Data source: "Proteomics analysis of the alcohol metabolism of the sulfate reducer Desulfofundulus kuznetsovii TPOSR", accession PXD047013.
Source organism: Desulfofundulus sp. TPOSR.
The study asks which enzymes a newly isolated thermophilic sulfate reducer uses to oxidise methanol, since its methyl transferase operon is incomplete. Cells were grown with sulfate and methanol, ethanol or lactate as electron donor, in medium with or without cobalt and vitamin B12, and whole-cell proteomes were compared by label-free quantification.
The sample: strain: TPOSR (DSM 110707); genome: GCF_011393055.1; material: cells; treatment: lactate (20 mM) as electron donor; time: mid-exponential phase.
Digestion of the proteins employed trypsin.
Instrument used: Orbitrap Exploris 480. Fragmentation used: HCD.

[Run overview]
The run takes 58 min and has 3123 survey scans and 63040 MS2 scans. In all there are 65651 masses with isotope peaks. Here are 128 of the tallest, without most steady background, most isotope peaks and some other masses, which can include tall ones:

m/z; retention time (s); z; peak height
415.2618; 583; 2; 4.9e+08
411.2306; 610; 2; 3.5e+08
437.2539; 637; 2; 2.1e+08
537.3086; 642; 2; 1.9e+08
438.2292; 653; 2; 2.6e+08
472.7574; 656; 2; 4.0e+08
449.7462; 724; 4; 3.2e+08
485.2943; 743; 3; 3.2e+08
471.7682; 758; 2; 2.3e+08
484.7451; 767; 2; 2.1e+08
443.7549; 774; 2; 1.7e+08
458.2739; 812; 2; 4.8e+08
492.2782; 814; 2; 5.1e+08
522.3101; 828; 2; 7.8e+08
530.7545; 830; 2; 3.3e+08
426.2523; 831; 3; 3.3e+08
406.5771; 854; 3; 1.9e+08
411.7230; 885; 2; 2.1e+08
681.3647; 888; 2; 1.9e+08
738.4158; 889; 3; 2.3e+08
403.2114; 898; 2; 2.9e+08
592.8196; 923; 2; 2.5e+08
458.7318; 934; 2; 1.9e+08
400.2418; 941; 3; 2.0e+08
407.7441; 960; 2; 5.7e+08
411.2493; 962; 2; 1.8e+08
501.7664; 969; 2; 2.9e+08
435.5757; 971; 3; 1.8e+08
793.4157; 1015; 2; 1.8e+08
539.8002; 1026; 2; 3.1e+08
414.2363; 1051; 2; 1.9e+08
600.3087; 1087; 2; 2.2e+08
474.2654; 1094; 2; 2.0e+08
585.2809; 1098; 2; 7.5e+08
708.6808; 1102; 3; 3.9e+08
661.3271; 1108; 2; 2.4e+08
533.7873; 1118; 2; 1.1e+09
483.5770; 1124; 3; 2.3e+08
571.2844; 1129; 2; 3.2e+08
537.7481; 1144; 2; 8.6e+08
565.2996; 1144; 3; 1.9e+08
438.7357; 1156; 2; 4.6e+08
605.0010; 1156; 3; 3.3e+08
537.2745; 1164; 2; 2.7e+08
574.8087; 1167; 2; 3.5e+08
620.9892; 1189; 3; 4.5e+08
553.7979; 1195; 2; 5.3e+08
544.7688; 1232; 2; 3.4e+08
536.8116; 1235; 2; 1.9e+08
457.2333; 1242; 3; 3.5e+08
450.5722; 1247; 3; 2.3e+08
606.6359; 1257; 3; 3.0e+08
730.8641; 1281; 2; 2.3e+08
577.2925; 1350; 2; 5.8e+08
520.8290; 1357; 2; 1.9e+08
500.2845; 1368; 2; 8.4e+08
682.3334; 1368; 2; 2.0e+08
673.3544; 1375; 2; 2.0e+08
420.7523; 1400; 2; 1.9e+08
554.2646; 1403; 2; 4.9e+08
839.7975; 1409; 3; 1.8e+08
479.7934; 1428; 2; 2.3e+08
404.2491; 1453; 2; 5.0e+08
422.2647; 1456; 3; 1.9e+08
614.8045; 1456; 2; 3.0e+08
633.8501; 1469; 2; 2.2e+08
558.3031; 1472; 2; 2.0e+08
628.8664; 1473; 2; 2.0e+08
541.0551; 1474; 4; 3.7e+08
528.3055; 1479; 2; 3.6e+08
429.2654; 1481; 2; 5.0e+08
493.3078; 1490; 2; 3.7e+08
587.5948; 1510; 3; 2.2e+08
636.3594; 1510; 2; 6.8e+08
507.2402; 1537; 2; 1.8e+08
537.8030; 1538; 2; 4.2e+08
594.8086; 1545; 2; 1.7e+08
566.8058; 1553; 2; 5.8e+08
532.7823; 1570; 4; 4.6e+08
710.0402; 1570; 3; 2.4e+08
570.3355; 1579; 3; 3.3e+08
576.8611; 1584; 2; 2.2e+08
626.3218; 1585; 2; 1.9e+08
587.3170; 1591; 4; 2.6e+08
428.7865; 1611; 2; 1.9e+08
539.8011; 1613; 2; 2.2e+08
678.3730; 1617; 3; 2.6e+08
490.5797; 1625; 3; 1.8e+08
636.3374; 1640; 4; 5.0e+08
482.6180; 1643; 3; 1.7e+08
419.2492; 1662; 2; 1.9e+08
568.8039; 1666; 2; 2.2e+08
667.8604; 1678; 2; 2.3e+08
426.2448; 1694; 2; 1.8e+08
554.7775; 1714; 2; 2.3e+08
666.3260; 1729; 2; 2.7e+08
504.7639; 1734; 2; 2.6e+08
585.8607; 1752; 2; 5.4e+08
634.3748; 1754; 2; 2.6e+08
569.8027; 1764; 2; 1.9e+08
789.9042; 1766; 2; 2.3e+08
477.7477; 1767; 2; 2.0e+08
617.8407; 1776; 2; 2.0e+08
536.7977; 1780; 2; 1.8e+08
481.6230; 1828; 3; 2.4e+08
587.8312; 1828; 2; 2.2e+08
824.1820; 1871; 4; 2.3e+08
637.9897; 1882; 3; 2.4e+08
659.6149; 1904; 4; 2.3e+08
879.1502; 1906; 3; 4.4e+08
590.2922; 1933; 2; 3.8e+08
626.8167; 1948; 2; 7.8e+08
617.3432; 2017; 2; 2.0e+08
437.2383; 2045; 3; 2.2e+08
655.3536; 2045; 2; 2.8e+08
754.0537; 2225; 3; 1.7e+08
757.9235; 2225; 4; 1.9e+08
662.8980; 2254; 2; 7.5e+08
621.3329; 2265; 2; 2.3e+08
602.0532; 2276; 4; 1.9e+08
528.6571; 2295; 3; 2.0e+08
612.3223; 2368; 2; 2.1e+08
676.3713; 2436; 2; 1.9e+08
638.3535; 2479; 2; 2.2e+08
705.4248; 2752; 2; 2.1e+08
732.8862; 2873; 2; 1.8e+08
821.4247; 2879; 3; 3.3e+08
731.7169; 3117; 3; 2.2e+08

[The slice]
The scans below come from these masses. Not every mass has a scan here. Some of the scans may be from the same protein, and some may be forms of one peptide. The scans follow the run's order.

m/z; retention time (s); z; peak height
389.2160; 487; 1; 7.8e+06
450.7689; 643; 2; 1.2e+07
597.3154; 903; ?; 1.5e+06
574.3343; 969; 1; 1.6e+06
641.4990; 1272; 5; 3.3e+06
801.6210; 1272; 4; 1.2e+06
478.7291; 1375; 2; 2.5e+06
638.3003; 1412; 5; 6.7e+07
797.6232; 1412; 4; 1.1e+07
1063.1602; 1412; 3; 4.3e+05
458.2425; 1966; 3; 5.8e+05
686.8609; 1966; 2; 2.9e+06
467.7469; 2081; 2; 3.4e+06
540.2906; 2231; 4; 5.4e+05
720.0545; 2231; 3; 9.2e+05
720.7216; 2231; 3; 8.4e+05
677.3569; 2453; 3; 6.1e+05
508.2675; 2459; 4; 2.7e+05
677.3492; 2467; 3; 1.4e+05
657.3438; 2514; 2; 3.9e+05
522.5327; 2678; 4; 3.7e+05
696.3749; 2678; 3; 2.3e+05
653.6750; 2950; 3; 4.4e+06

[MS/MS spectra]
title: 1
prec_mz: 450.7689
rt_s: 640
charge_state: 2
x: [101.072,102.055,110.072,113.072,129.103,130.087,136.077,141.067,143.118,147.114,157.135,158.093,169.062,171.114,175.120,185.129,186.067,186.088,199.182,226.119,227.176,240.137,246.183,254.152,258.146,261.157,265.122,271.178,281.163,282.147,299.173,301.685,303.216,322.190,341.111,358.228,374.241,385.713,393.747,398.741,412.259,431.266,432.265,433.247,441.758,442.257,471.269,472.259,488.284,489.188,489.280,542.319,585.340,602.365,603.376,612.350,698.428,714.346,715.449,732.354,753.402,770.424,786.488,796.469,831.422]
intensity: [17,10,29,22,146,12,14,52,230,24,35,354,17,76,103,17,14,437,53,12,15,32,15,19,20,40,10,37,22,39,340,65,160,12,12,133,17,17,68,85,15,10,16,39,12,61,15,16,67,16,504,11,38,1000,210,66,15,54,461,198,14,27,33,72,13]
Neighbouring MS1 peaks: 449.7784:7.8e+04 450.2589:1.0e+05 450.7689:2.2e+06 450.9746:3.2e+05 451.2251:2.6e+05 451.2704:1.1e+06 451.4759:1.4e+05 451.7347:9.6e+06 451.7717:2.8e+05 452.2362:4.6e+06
Ranked matches:
- NAIIGEKR (high)
Marked peaks:
102.06,imm(E)
143.12,internal IG-CO
157.14,internal AI-CO
158.09,a(2)
169.06,b(2)-NH3
171.11,internal IG
175.12,y(1)
185.13,internal AI
186.09,b(2)
199.18,internal II-CO
227.18,internal II
240.14,internal EK-H2O
258.15,internal EK
271.18,a(3)
281.16,b(3)-H2O
282.15,b(3)-NH3
299.17,b(3)
301.69,y(5)^2
303.22,y(2)
358.23,y(6)^2
393.75,y(7)^2
412.26,b(4)
442.26,precursor-NH3^2
471.27,y(4)-H2O
489.28,y(4)
585.34,y(5)-NH3
602.37,y(5)
698.43,y(6)-NH3
715.45,y(6)
786.49,y(7)

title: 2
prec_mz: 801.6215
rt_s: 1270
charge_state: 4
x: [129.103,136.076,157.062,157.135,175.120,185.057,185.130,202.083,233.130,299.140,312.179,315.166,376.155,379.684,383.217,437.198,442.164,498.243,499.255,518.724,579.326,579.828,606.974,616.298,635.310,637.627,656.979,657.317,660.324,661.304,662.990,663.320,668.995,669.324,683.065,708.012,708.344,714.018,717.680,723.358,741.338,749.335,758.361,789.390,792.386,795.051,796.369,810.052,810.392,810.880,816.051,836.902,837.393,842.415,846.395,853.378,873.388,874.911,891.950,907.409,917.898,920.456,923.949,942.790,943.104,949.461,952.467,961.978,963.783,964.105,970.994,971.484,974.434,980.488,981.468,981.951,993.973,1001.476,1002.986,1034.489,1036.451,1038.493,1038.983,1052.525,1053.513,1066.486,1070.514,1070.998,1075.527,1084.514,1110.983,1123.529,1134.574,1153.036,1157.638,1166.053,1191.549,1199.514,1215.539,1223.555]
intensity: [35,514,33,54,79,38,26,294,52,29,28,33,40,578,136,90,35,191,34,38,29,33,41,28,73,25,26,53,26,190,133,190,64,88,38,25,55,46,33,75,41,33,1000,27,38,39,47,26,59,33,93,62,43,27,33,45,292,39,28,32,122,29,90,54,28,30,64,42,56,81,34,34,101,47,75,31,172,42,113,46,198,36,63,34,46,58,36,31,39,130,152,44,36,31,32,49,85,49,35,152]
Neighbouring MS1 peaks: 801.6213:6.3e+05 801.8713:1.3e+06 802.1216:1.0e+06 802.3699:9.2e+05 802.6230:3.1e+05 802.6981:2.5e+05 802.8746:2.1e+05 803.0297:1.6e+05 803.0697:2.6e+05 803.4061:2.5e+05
Ranked matches:
- SNLGLTHHM[Oxidation]FGRDHAGVGTYYDPYDAHR (high)
Marked peaks:
136.08,imm(Y)
175.12,y(1)
185.06,b(2)-NH3
202.08,b(2)
312.18,y(2)
315.17,b(3)
376.16,internal YDP
379.68,y(6)^2
383.22,y(3)
437.20,y(7)^2
442.16,internal YYD
498.24,y(4)
518.72,y(8)^2
616.30,b(17)^3
635.31,b(18)^3
661.30,y(5)
669.00,b(19)^3
669.32,b(19)^3 iso1
741.34,y(6)-NH3
758.36,y(6)
810.39,b(14)^2
816.05,b(22)^3
836.90,b(15)-H2O^2
837.39,b(15)-NH3^2
842.42,b(8)-H2O
873.39,y(7)
923.95,b(17)^2
952.47,b(18)^2
963.78,y(25)^3
993.97,b(19)-H2O^2
1001.48,y(26)^3
1002.99,b(19)^2
1036.45,y(8)
1084.51,b(20)^2
1166.05,b(21)^2
1199.51,y(9)
1223.56,b(22)^2

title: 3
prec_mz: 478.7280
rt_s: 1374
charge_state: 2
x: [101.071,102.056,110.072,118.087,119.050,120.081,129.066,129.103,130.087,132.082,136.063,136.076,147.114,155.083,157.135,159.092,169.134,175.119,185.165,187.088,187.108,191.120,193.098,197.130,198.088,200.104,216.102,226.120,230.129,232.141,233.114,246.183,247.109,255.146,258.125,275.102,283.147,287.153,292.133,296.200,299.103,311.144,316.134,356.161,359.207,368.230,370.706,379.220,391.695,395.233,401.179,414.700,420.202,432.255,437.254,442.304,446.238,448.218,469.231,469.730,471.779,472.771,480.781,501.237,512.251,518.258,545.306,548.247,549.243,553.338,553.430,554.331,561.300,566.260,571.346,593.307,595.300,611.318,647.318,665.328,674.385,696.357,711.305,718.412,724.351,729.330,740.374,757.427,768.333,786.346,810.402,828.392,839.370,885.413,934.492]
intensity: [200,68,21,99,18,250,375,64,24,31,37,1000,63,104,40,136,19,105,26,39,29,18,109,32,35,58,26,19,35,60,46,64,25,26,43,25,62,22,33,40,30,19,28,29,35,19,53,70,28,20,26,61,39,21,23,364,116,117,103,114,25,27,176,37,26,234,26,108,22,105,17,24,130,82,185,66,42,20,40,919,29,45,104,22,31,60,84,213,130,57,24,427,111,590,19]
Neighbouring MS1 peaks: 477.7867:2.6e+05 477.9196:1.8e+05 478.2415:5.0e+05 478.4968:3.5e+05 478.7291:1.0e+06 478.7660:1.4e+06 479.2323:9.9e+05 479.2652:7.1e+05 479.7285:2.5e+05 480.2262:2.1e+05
Ranked matches:
- AGYFREDV (high)
Marked peaks:
101.07,a(2)
102.06,imm(E)
118.09,y(1)
120.08,imm(F)
129.07,b(2)
136.08,imm(Y)
233.11,y(2)
292.13,b(3)
401.18,internal RED
414.70,y(6)^2
501.24,y(4)-NH3
518.26,y(4)
548.25,internal FRED
595.30,b(5)
647.32,y(5)-H2O
665.33,y(5)
724.35,b(6)
828.39,y(6)
839.37,b(7)
885.41,y(7)

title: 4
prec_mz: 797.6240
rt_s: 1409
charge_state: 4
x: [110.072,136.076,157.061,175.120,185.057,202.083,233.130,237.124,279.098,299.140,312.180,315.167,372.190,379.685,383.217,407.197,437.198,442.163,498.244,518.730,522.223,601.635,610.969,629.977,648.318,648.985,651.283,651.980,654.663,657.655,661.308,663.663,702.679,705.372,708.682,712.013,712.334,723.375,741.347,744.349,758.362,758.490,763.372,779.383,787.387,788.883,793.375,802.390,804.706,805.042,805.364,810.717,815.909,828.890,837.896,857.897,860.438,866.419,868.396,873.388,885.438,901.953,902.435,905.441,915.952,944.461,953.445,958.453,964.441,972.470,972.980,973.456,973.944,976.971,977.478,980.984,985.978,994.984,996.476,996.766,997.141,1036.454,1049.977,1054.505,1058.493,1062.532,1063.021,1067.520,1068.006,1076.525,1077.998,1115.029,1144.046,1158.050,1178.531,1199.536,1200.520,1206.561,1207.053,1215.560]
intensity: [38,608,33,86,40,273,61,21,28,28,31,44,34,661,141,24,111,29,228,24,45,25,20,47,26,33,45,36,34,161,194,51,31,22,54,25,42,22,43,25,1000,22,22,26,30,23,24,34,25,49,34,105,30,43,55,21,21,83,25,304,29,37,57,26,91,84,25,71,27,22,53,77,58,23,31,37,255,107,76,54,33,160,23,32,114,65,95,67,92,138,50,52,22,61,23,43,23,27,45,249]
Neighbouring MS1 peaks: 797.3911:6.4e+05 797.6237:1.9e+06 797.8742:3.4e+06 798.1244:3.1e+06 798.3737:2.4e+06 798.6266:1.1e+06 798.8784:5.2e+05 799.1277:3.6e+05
Relative to scan 2, this peptide measures about 15.99 Da lighter. Shared peaks include scan 2's y(4), y(5), y(6), y(6)^2, y(7), y(7)^2, y(8) and y(8)^2. Moved by the same mass, divided by the ion's charge: scan 2's b(14)^2 to 802.39, b(17)^2 to 915.95, b(17)^3 to 610.97, b(18)^2 to 944.46, b(18)^3 to 629.98.
Ranked matches:
- SNLGLTHHMFGRDHAGVGTYYDPYDAHR (high)
Marked peaks:
110.07,imm(H)
136.08,imm(Y)
175.12,y(1)
185.06,b(2)-NH3
202.08,b(2)
279.10,internal YD
312.18,y(2)
315.17,b(3)
372.19,b(4)
379.69,y(6)^2
383.22,y(3)
437.20,y(7)^2
442.16,internal YYD
498.24,y(4)
518.73,y(8)^2
610.97,b(17)^3
629.98,b(18)^3
661.31,y(5)
663.66,b(19)^3
705.37,b(7)-H2O
723.38,b(7)
758.36,y(6)
793.38,precursor-NH3^4
802.39,b(14)^2
810.72,b(22)^3
828.89,b(15)-H2O^2
837.90,b(15)^2
857.90,b(16)-NH3^2
860.44,b(8)
866.42,b(16)^2
873.39,y(7)
915.95,b(17)^2
944.46,b(18)^2
985.98,b(19)-H2O^2
994.98,b(19)^2
1036.45,y(8)
1067.52,b(20)-H2O^2
1068.01,b(20)-NH3^2
1076.53,b(20)^2
1158.05,b(21)^2
1206.56,b(22)-H2O^2
1207.05,b(22)-NH3^2
1215.56,b(22)^2

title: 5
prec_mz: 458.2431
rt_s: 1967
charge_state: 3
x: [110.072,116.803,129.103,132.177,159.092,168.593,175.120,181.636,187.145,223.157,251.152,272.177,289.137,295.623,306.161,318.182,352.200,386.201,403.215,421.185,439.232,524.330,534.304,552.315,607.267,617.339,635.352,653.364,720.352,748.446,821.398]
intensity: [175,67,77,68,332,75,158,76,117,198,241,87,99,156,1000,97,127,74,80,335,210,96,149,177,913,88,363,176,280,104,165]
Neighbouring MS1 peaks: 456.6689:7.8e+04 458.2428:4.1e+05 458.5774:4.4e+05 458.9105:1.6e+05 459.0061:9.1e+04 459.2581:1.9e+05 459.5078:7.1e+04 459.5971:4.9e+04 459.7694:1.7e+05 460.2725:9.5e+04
Ranked matches:
- HLTSITLWDMR (high)
Marked peaks:
110.07,imm(H)
159.09,imm(W)
175.12,y(1)
223.16,a(2)
251.15,b(2)
289.14,y(2)-NH3
295.62,y(4)-NH3^2
306.16,y(2)
318.18,b(6)-H2O^2
352.20,b(3)
421.19,y(3)
439.23,b(4)
534.30,b(5)-H2O
552.32,b(5)
607.27,y(4)
635.35,b(6)-H2O
653.36,b(6)
720.35,y(5)
748.45,b(7)-H2O
821.40,y(6)

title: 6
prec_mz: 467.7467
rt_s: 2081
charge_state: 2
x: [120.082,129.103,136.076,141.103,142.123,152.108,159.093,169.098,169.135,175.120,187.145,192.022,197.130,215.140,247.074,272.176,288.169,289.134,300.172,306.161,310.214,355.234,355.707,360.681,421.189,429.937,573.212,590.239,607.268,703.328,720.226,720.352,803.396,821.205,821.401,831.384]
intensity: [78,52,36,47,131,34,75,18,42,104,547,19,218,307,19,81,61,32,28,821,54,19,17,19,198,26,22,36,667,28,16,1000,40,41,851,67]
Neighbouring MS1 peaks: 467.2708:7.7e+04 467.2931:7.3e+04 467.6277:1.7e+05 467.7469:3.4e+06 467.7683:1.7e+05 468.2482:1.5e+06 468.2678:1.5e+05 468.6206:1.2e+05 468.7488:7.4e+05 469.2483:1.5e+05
Against scan 5, this peptide measures about 438.23 Da lighter. Shared peaks include that scan's y(1), y(2), y(3), y(4), y(5) and y(6). Shifted by that mass: scan 5's b(6) to 215.14 (b(2) here).
Ranked matches:
- ITLWDMR (high)
Marked peaks:
159.09,imm(W)
175.12,y(1)
187.15,a(2)
197.13,b(2)-H2O
215.14,b(2)
247.07,internal DM
272.18,internal LW-CO
289.13,y(2)-NH3
300.17,internal LW
306.16,y(2)
310.21,b(3)-H2O
360.68,y(5)^2
421.19,y(3)
590.24,y(4)-NH3
607.27,y(4)
703.33,y(5)-NH3
720.35,y(5)
803.40,y(6)-H2O
821.40,y(6)

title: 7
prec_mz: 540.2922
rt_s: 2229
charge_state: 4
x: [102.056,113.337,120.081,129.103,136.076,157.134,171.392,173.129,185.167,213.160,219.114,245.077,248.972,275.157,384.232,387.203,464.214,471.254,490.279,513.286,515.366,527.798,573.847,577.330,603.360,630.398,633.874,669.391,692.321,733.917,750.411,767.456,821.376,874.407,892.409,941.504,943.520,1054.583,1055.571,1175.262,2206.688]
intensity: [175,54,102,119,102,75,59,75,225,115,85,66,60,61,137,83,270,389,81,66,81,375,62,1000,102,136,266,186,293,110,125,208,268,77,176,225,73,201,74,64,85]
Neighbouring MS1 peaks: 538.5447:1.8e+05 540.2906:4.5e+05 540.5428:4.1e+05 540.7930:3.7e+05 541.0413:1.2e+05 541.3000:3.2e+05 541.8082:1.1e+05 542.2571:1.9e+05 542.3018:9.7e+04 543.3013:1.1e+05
Ranked matches:
- KGDYIDEAIVLC[Propionamide]HDVLRK (high)
Marked peaks:
102.06,imm(E)
129.10,y(1)-H2O
136.08,imm(Y)
185.17,internal IV-CO
213.16,internal IV
245.08,internal DE
384.23,y(6)^2
464.21,b(4)
471.25,y(7)^2
515.37,y(4)
527.80,y(8)^2
577.33,y(9)^2
630.40,y(5)
633.87,y(10)^2
669.39,y(11)^2
692.32,b(6)
733.92,y(12)^2
767.46,y(6)
821.38,b(7)
874.41,b(8)-H2O
892.41,b(8)
941.50,y(7)
1054.58,y(8)

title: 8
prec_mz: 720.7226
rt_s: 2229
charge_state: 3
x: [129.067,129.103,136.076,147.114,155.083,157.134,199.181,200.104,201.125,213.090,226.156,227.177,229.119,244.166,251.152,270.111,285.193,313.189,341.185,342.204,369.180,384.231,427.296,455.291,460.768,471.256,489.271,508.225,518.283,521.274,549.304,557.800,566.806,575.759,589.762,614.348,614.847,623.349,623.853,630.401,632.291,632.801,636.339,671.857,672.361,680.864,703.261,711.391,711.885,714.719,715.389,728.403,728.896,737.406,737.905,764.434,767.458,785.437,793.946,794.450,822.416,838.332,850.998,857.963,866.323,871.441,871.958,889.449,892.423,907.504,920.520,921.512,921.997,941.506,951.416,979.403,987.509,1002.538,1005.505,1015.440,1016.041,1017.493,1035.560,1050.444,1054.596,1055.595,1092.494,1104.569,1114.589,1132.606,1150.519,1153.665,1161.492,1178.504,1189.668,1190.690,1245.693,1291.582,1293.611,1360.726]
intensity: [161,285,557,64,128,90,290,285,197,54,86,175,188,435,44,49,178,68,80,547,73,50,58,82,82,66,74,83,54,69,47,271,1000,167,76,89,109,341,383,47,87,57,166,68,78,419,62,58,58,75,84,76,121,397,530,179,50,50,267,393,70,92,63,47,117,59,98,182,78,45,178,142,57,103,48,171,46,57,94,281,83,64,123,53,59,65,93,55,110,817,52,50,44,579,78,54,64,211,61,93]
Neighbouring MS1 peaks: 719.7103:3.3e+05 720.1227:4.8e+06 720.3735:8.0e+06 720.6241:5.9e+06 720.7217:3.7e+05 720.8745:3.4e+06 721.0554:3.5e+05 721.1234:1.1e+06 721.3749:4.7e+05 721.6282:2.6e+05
Ranked matches:
- KGDYIDEAIVLC[Propionamide]HDVLRK at M+2 (medium)
Marked peaks:
129.10,y(1)-H2O
136.08,imm(Y)
147.11,y(1)
384.23,y(6)^2
471.26,y(7)^2
630.40,y(5)
767.46,y(6)
892.42,b(8)
941.51,y(7)
1005.51,b(9)
1054.60,y(8)
1055.60,y(8) iso1
1104.57,b(10)
1153.67,y(9)

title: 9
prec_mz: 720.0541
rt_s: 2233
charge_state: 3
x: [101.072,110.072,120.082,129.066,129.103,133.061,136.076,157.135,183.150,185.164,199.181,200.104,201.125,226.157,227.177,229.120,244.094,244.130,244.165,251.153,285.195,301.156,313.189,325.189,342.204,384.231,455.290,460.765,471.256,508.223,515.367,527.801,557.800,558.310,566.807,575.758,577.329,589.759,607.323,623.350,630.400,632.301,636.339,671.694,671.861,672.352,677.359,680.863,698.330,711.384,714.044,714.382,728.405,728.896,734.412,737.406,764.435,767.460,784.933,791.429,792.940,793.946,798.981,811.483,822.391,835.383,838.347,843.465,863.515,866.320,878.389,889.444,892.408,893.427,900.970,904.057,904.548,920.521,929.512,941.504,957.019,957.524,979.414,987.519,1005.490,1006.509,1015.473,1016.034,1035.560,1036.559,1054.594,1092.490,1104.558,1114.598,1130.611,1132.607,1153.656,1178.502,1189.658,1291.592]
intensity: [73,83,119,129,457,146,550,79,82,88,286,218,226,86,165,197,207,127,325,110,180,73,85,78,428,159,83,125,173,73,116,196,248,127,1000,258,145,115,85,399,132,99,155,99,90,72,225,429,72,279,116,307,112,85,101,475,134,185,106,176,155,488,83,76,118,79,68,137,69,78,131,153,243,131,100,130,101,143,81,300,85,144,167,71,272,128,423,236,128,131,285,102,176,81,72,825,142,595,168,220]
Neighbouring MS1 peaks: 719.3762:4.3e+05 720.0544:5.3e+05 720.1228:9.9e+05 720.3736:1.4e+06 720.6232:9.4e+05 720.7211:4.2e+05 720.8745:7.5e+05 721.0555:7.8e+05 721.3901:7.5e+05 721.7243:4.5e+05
Same neutral mass as scan 7, at another charge and at about the same time. Recurring here: scan 7's y(5), y(6), y(6)^2, y(7), y(7)^2, y(8), y(8)^2 and y(9)^2.
Ranked matches:
- KGDYIDEAIVLC[Propionamide]HDVLRK (high)
Marked peaks:
110.07,imm(H)
129.10,y(1)-H2O
136.08,imm(Y)
301.16,b(3)
384.23,y(6)^2
471.26,y(7)^2
515.37,y(4)
527.80,y(8)^2
577.33,y(9)^2
630.40,y(5)
714.04,precursor-H2O^3
714.38,precursor-NH3^3
767.46,y(6)
791.43,y(13)^2
822.39,b(14)^2
892.41,b(8)
929.51,y(15)^2
941.50,y(7)
1005.49,b(9)
1006.51,b(17)^2
1036.56,y(8)-H2O
1054.59,y(8)
1104.56,b(10)
1153.66,y(9)

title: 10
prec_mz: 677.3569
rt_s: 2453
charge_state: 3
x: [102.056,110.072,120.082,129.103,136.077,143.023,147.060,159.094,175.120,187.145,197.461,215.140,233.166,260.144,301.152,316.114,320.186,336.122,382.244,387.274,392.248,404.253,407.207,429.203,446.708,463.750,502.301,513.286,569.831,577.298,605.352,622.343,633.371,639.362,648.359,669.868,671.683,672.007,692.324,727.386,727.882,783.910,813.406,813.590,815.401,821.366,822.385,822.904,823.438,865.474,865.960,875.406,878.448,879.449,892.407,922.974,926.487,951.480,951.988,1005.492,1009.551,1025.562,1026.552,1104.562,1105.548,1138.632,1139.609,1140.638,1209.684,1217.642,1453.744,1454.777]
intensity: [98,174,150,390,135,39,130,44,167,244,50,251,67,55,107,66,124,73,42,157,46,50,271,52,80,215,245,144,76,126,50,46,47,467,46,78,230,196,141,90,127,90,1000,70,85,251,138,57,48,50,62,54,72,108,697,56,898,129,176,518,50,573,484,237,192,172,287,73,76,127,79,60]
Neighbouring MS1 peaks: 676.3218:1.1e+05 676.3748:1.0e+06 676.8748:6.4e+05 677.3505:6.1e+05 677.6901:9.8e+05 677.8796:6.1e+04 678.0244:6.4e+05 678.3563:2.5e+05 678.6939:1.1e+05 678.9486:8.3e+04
Against scan 7, this peptide measures about 128.09 Da lighter. The peaks in common include scan 7's b(6), b(7) and b(8). Moved by the same mass, divided by the ion's charge: that scan's y(4) to 387.27 (y(3) here), y(5) to 502.30 (y(4) here), y(6) to 639.36 (y(5) here), y(6)^2 to 320.19 (y(5)^2 here), y(7) to 813.41 (y(6) here).
Ranked matches:
- KGDYIDEAIVLC[Propionamide]HDVLR (high)
Marked peaks:
102.06,imm(E)
110.07,imm(H)
136.08,imm(Y)
175.12,y(1)
301.15,b(3)
316.11,internal DEA
320.19,y(5)^2
336.12,internal GDY
387.27,y(3)
407.21,y(6)^2
429.20,internal IDEA
446.71,b(8)^2
463.75,y(7)^2
502.30,y(4)
513.29,y(8)^2
569.83,y(9)^2
577.30,b(5)
605.35,y(10)^2
639.36,y(5)
669.87,y(11)^2
671.68,precursor-NH3^3
692.32,b(6)
727.39,y(12)^2
727.88,y(12)^2 iso1
783.91,y(13)^2
813.41,y(6)
821.37,b(7)
822.39,b(14)^2
892.41,b(8)
922.97,y(15)^2
926.49,y(7)
951.48,y(16)^2
951.99,y(16)^2 iso1
1005.49,b(9)
1025.56,y(8)
1104.56,b(10)
1138.63,y(9)
1209.68,y(10)
1217.64,b(11)
1453.74,y(12)

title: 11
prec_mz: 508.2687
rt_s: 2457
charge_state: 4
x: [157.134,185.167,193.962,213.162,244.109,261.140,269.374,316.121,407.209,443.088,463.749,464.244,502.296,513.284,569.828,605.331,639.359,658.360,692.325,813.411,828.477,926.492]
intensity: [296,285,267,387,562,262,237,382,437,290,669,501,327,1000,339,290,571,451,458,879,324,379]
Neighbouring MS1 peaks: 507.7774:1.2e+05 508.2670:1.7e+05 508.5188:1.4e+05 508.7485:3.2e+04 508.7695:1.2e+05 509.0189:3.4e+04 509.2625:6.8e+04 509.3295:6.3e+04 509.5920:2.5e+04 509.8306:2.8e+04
Same neutral mass as scan 10, at another charge and at about the same time. The peaks in common include that scan's y(4), y(5), y(6), y(6)^2, y(7), y(7)^2, y(8)^2 and y(9)^2.
Ranked matches:
- KGDYIDEAIVLC[Propionamide]HDVLR (high)
Marked peaks:
185.17,internal IV-CO
213.16,internal IV
407.21,y(6)^2
463.75,y(7)^2
502.30,y(4)
513.28,y(8)^2
569.83,y(9)^2
605.33,y(10)^2
639.36,y(5)
692.33,b(6)
813.41,y(6)
926.49,y(7)

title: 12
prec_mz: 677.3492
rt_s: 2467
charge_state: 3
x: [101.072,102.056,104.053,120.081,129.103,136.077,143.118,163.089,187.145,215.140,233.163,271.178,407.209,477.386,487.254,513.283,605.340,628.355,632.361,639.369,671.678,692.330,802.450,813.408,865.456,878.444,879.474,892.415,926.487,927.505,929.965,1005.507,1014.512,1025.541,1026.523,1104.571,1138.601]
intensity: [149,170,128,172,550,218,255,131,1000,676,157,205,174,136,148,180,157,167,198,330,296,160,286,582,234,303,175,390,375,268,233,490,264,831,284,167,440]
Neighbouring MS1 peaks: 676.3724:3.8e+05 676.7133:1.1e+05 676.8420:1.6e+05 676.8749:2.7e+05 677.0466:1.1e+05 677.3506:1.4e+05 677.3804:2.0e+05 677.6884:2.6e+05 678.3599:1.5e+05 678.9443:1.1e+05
The same neutral mass as scan 11, in a different charge state and at about the same time. The peaks in common include scan 11's b(6), y(5), y(6), y(6)^2, y(7), y(8)^2 and y(10)^2.
Ranked matches:
- KGDYIDEAIVLC[Propionamide]HDVLR (fairly high)
Marked peaks:
102.06,imm(E)
136.08,imm(Y)
271.18,y(2)-NH3
407.21,y(6)^2
513.28,y(8)^2
605.34,y(10)^2
639.37,y(5)
671.68,precursor-NH3^3
692.33,b(6)
813.41,y(6)
865.46,y(14)^2
892.42,b(8)
926.49,y(7)
1005.51,b(9)
1025.54,y(8)
1104.57,b(10)

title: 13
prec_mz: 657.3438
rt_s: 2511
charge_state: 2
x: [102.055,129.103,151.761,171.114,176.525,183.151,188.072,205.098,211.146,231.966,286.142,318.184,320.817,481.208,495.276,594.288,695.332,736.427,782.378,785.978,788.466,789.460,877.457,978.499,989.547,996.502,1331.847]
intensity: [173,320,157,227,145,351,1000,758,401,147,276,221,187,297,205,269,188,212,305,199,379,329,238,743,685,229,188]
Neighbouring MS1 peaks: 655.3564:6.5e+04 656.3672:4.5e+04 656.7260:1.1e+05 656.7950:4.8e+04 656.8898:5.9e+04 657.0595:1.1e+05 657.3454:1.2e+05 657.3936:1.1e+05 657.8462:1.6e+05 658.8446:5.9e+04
Ranked matches:
- EDVHLTSITLW (high)
Marked peaks:
102.06,a(1)
205.10,y(1)
318.18,y(2)
481.21,b(4)
594.29,b(5)
695.33,b(6)
782.38,b(7)
877.46,b(8)-H2O
978.50,b(9)-H2O
996.50,b(9)

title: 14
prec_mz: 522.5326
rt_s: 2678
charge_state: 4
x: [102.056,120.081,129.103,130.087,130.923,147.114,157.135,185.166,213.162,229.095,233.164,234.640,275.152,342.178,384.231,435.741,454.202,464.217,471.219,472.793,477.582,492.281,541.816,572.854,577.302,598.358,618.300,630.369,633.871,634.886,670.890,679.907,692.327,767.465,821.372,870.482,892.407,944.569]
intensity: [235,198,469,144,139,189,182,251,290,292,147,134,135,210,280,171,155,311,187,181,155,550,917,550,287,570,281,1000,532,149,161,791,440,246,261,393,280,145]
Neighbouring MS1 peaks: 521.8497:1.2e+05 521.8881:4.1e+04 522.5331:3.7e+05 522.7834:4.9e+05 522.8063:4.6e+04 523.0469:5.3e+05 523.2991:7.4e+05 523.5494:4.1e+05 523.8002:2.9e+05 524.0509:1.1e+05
Compared with scan 7, the neutral mass is about 71.04 Da lighter. The peaks in common include that scan's b(4), b(6), b(7), b(8), y(6) and y(6)^2. Moved by the same mass, divided by the ion's charge: that scan's y(7) to 870.48, y(7)^2 to 435.74, y(8)^2 to 492.28, y(9)^2 to 541.82, y(10)^2 to 598.36.
Ranked matches:
- KGDYIDEAIVLCHDVLRK (high)
Marked peaks:
102.06,imm(E)
129.10,y(1)-H2O
130.09,y(1)-NH3
147.11,y(1)
185.17,internal IV-CO
213.16,internal IV
384.23,y(6)^2
435.74,y(7)^2
464.22,b(4)
492.28,y(8)^2
541.82,y(9)^2
577.30,b(5)
598.36,y(10)^2
633.87,y(11)^2
692.33,b(6)
767.47,y(6)
821.37,b(7)
870.48,y(7)
892.41,b(8)

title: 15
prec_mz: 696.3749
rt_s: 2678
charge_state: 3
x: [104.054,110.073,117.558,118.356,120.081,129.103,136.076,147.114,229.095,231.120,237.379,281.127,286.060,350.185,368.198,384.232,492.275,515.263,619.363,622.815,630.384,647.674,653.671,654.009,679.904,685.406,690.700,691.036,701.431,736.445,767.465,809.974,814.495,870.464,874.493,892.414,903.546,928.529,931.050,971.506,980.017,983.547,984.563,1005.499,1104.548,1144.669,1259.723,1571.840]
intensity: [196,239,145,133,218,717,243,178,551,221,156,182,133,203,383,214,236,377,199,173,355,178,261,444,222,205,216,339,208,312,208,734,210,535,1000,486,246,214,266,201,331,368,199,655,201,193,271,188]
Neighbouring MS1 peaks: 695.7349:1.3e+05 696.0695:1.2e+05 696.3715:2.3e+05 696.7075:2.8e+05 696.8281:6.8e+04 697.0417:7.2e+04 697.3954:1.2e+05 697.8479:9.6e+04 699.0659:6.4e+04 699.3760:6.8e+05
The same neutral mass as scan 14, in a different charge state and at about the same time. Recurring here: that scan's b(8), y(1), y(6), y(6)^2, y(7) and y(8)^2.
Ranked matches:
- KGDYIDEAIVLCHDVLRK (fairly high)
Marked peaks:
110.07,imm(H)
129.10,y(1)-H2O
136.08,imm(Y)
147.11,y(1)
384.23,y(6)^2
492.28,y(8)^2
630.38,y(5)
690.70,precursor-NH3^3
691.04,precursor-NH3^3 iso1
767.47,y(6)
870.46,y(7)
892.41,b(8)
971.51,y(17)-NH3^2
980.02,y(17)^2
983.55,y(8)
1005.50,b(9)
1104.55,b(10)

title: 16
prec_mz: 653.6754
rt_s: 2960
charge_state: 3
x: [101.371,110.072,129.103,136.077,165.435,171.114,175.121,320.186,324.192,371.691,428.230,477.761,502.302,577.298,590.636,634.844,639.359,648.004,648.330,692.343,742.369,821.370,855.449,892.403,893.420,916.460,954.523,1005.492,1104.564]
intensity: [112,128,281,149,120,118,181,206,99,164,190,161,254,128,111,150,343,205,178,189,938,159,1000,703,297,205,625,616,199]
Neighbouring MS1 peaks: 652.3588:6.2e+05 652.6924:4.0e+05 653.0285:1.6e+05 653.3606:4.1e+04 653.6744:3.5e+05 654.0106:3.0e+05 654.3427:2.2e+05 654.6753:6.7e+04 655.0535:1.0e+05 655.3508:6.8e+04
Relative to scan 12, the neutral mass is about 71.02 Da lighter. Shared peaks include scan 12's b(8), b(9), b(10) and y(5). Shifted by that mass, divided by the ion's charge: scan 12's y(6)^2 to 371.69, y(7) to 855.45, y(8) to 954.52, y(8)^2 to 477.76.
Ranked matches:
- KGDYIDEAIVLCHDVLR (high)
Marked peaks:
110.07,imm(H)
136.08,imm(Y)
175.12,y(1)
320.19,y(5)^2
371.69,y(6)^2
428.23,y(7)^2
477.76,y(8)^2
502.30,y(4)
577.30,b(5)
639.36,y(5)
648.00,precursor-NH3^3
742.37,y(6)
821.37,b(7)
855.45,y(7)
892.40,b(8)
954.52,y(8)
1005.49,b(9)
1104.56,b(10)

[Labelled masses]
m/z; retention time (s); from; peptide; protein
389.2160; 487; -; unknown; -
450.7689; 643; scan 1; NAIIGEKR; sulfate adenylyltransferase (A0A1M6L4S9)
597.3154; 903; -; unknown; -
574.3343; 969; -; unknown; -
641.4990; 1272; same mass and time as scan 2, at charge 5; SNLGLTHHM[Oxidation]FGRDHAGVGTYYDPYDAHR; sulfate adenylyltransferase (A0A1M6L4S9)
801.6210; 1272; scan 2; SNLGLTHHM[Oxidation]FGRDHAGVGTYYDPYDAHR; sulfate adenylyltransferase (A0A1M6L4S9)
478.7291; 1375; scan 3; AGYFREDV; sulfate adenylyltransferase (A0A1M6L4S9)
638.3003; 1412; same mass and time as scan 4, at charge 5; SNLGLTHHMFGRDHAGVGTYYDPYDAHR; sulfate adenylyltransferase (A0A1M6L4S9)
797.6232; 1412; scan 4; SNLGLTHHMFGRDHAGVGTYYDPYDAHR; sulfate adenylyltransferase (A0A1M6L4S9)
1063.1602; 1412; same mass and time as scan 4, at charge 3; SNLGLTHHMFGRDHAGVGTYYDPYDAHR; sulfate adenylyltransferase (A0A1M6L4S9)
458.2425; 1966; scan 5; HLTSITLWDMR; sulfate adenylyltransferase (A0A1M6L4S9)
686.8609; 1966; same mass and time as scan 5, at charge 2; HLTSITLWDMR; sulfate adenylyltransferase (A0A1M6L4S9)
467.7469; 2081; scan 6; ITLWDMR; sulfate adenylyltransferase (A0A1M6L4S9)
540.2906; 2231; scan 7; KGDYIDEAIVLC[Propionamide]HDVLRK; sulfate adenylyltransferase (A0A1M6L4S9)
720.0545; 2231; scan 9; KGDYIDEAIVLC[Propionamide]HDVLRK; sulfate adenylyltransferase (A0A1M6L4S9)
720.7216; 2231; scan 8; KGDYIDEAIVLC[Propionamide]HDVLRK at M+2 (uncertain); sulfate adenylyltransferase (A0A1M6L4S9), if the peptide is right
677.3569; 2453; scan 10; KGDYIDEAIVLC[Propionamide]HDVLR; sulfate adenylyltransferase (A0A1M6L4S9)
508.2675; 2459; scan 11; KGDYIDEAIVLC[Propionamide]HDVLR; sulfate adenylyltransferase (A0A1M6L4S9)
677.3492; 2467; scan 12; KGDYIDEAIVLC[Propionamide]HDVLR; sulfate adenylyltransferase (A0A1M6L4S9)
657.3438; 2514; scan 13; EDVHLTSITLW; sulfate adenylyltransferase (A0A1M6L4S9)
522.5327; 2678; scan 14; KGDYIDEAIVLCHDVLRK; sulfate adenylyltransferase (A0A1M6L4S9)
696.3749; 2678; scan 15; KGDYIDEAIVLCHDVLRK; sulfate adenylyltransferase (A0A1M6L4S9)
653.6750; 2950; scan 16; KGDYIDEAIVLCHDVLR; sulfate adenylyltransferase (A0A1M6L4S9)

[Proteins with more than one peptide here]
- Scans 1, 2, 3, 4, 5, 6, 7, 9, 10, 11, 12, 13, 14, 15 and 16: 8 peptides of sulfate adenylyltransferase (SAMN02745219_03055, A0A1M6L4S9, Desulfofundulus thermosubterraneus). These scans cover residues 229-273 and 288-315 of its 420 residues. Scan 8 may belong here too.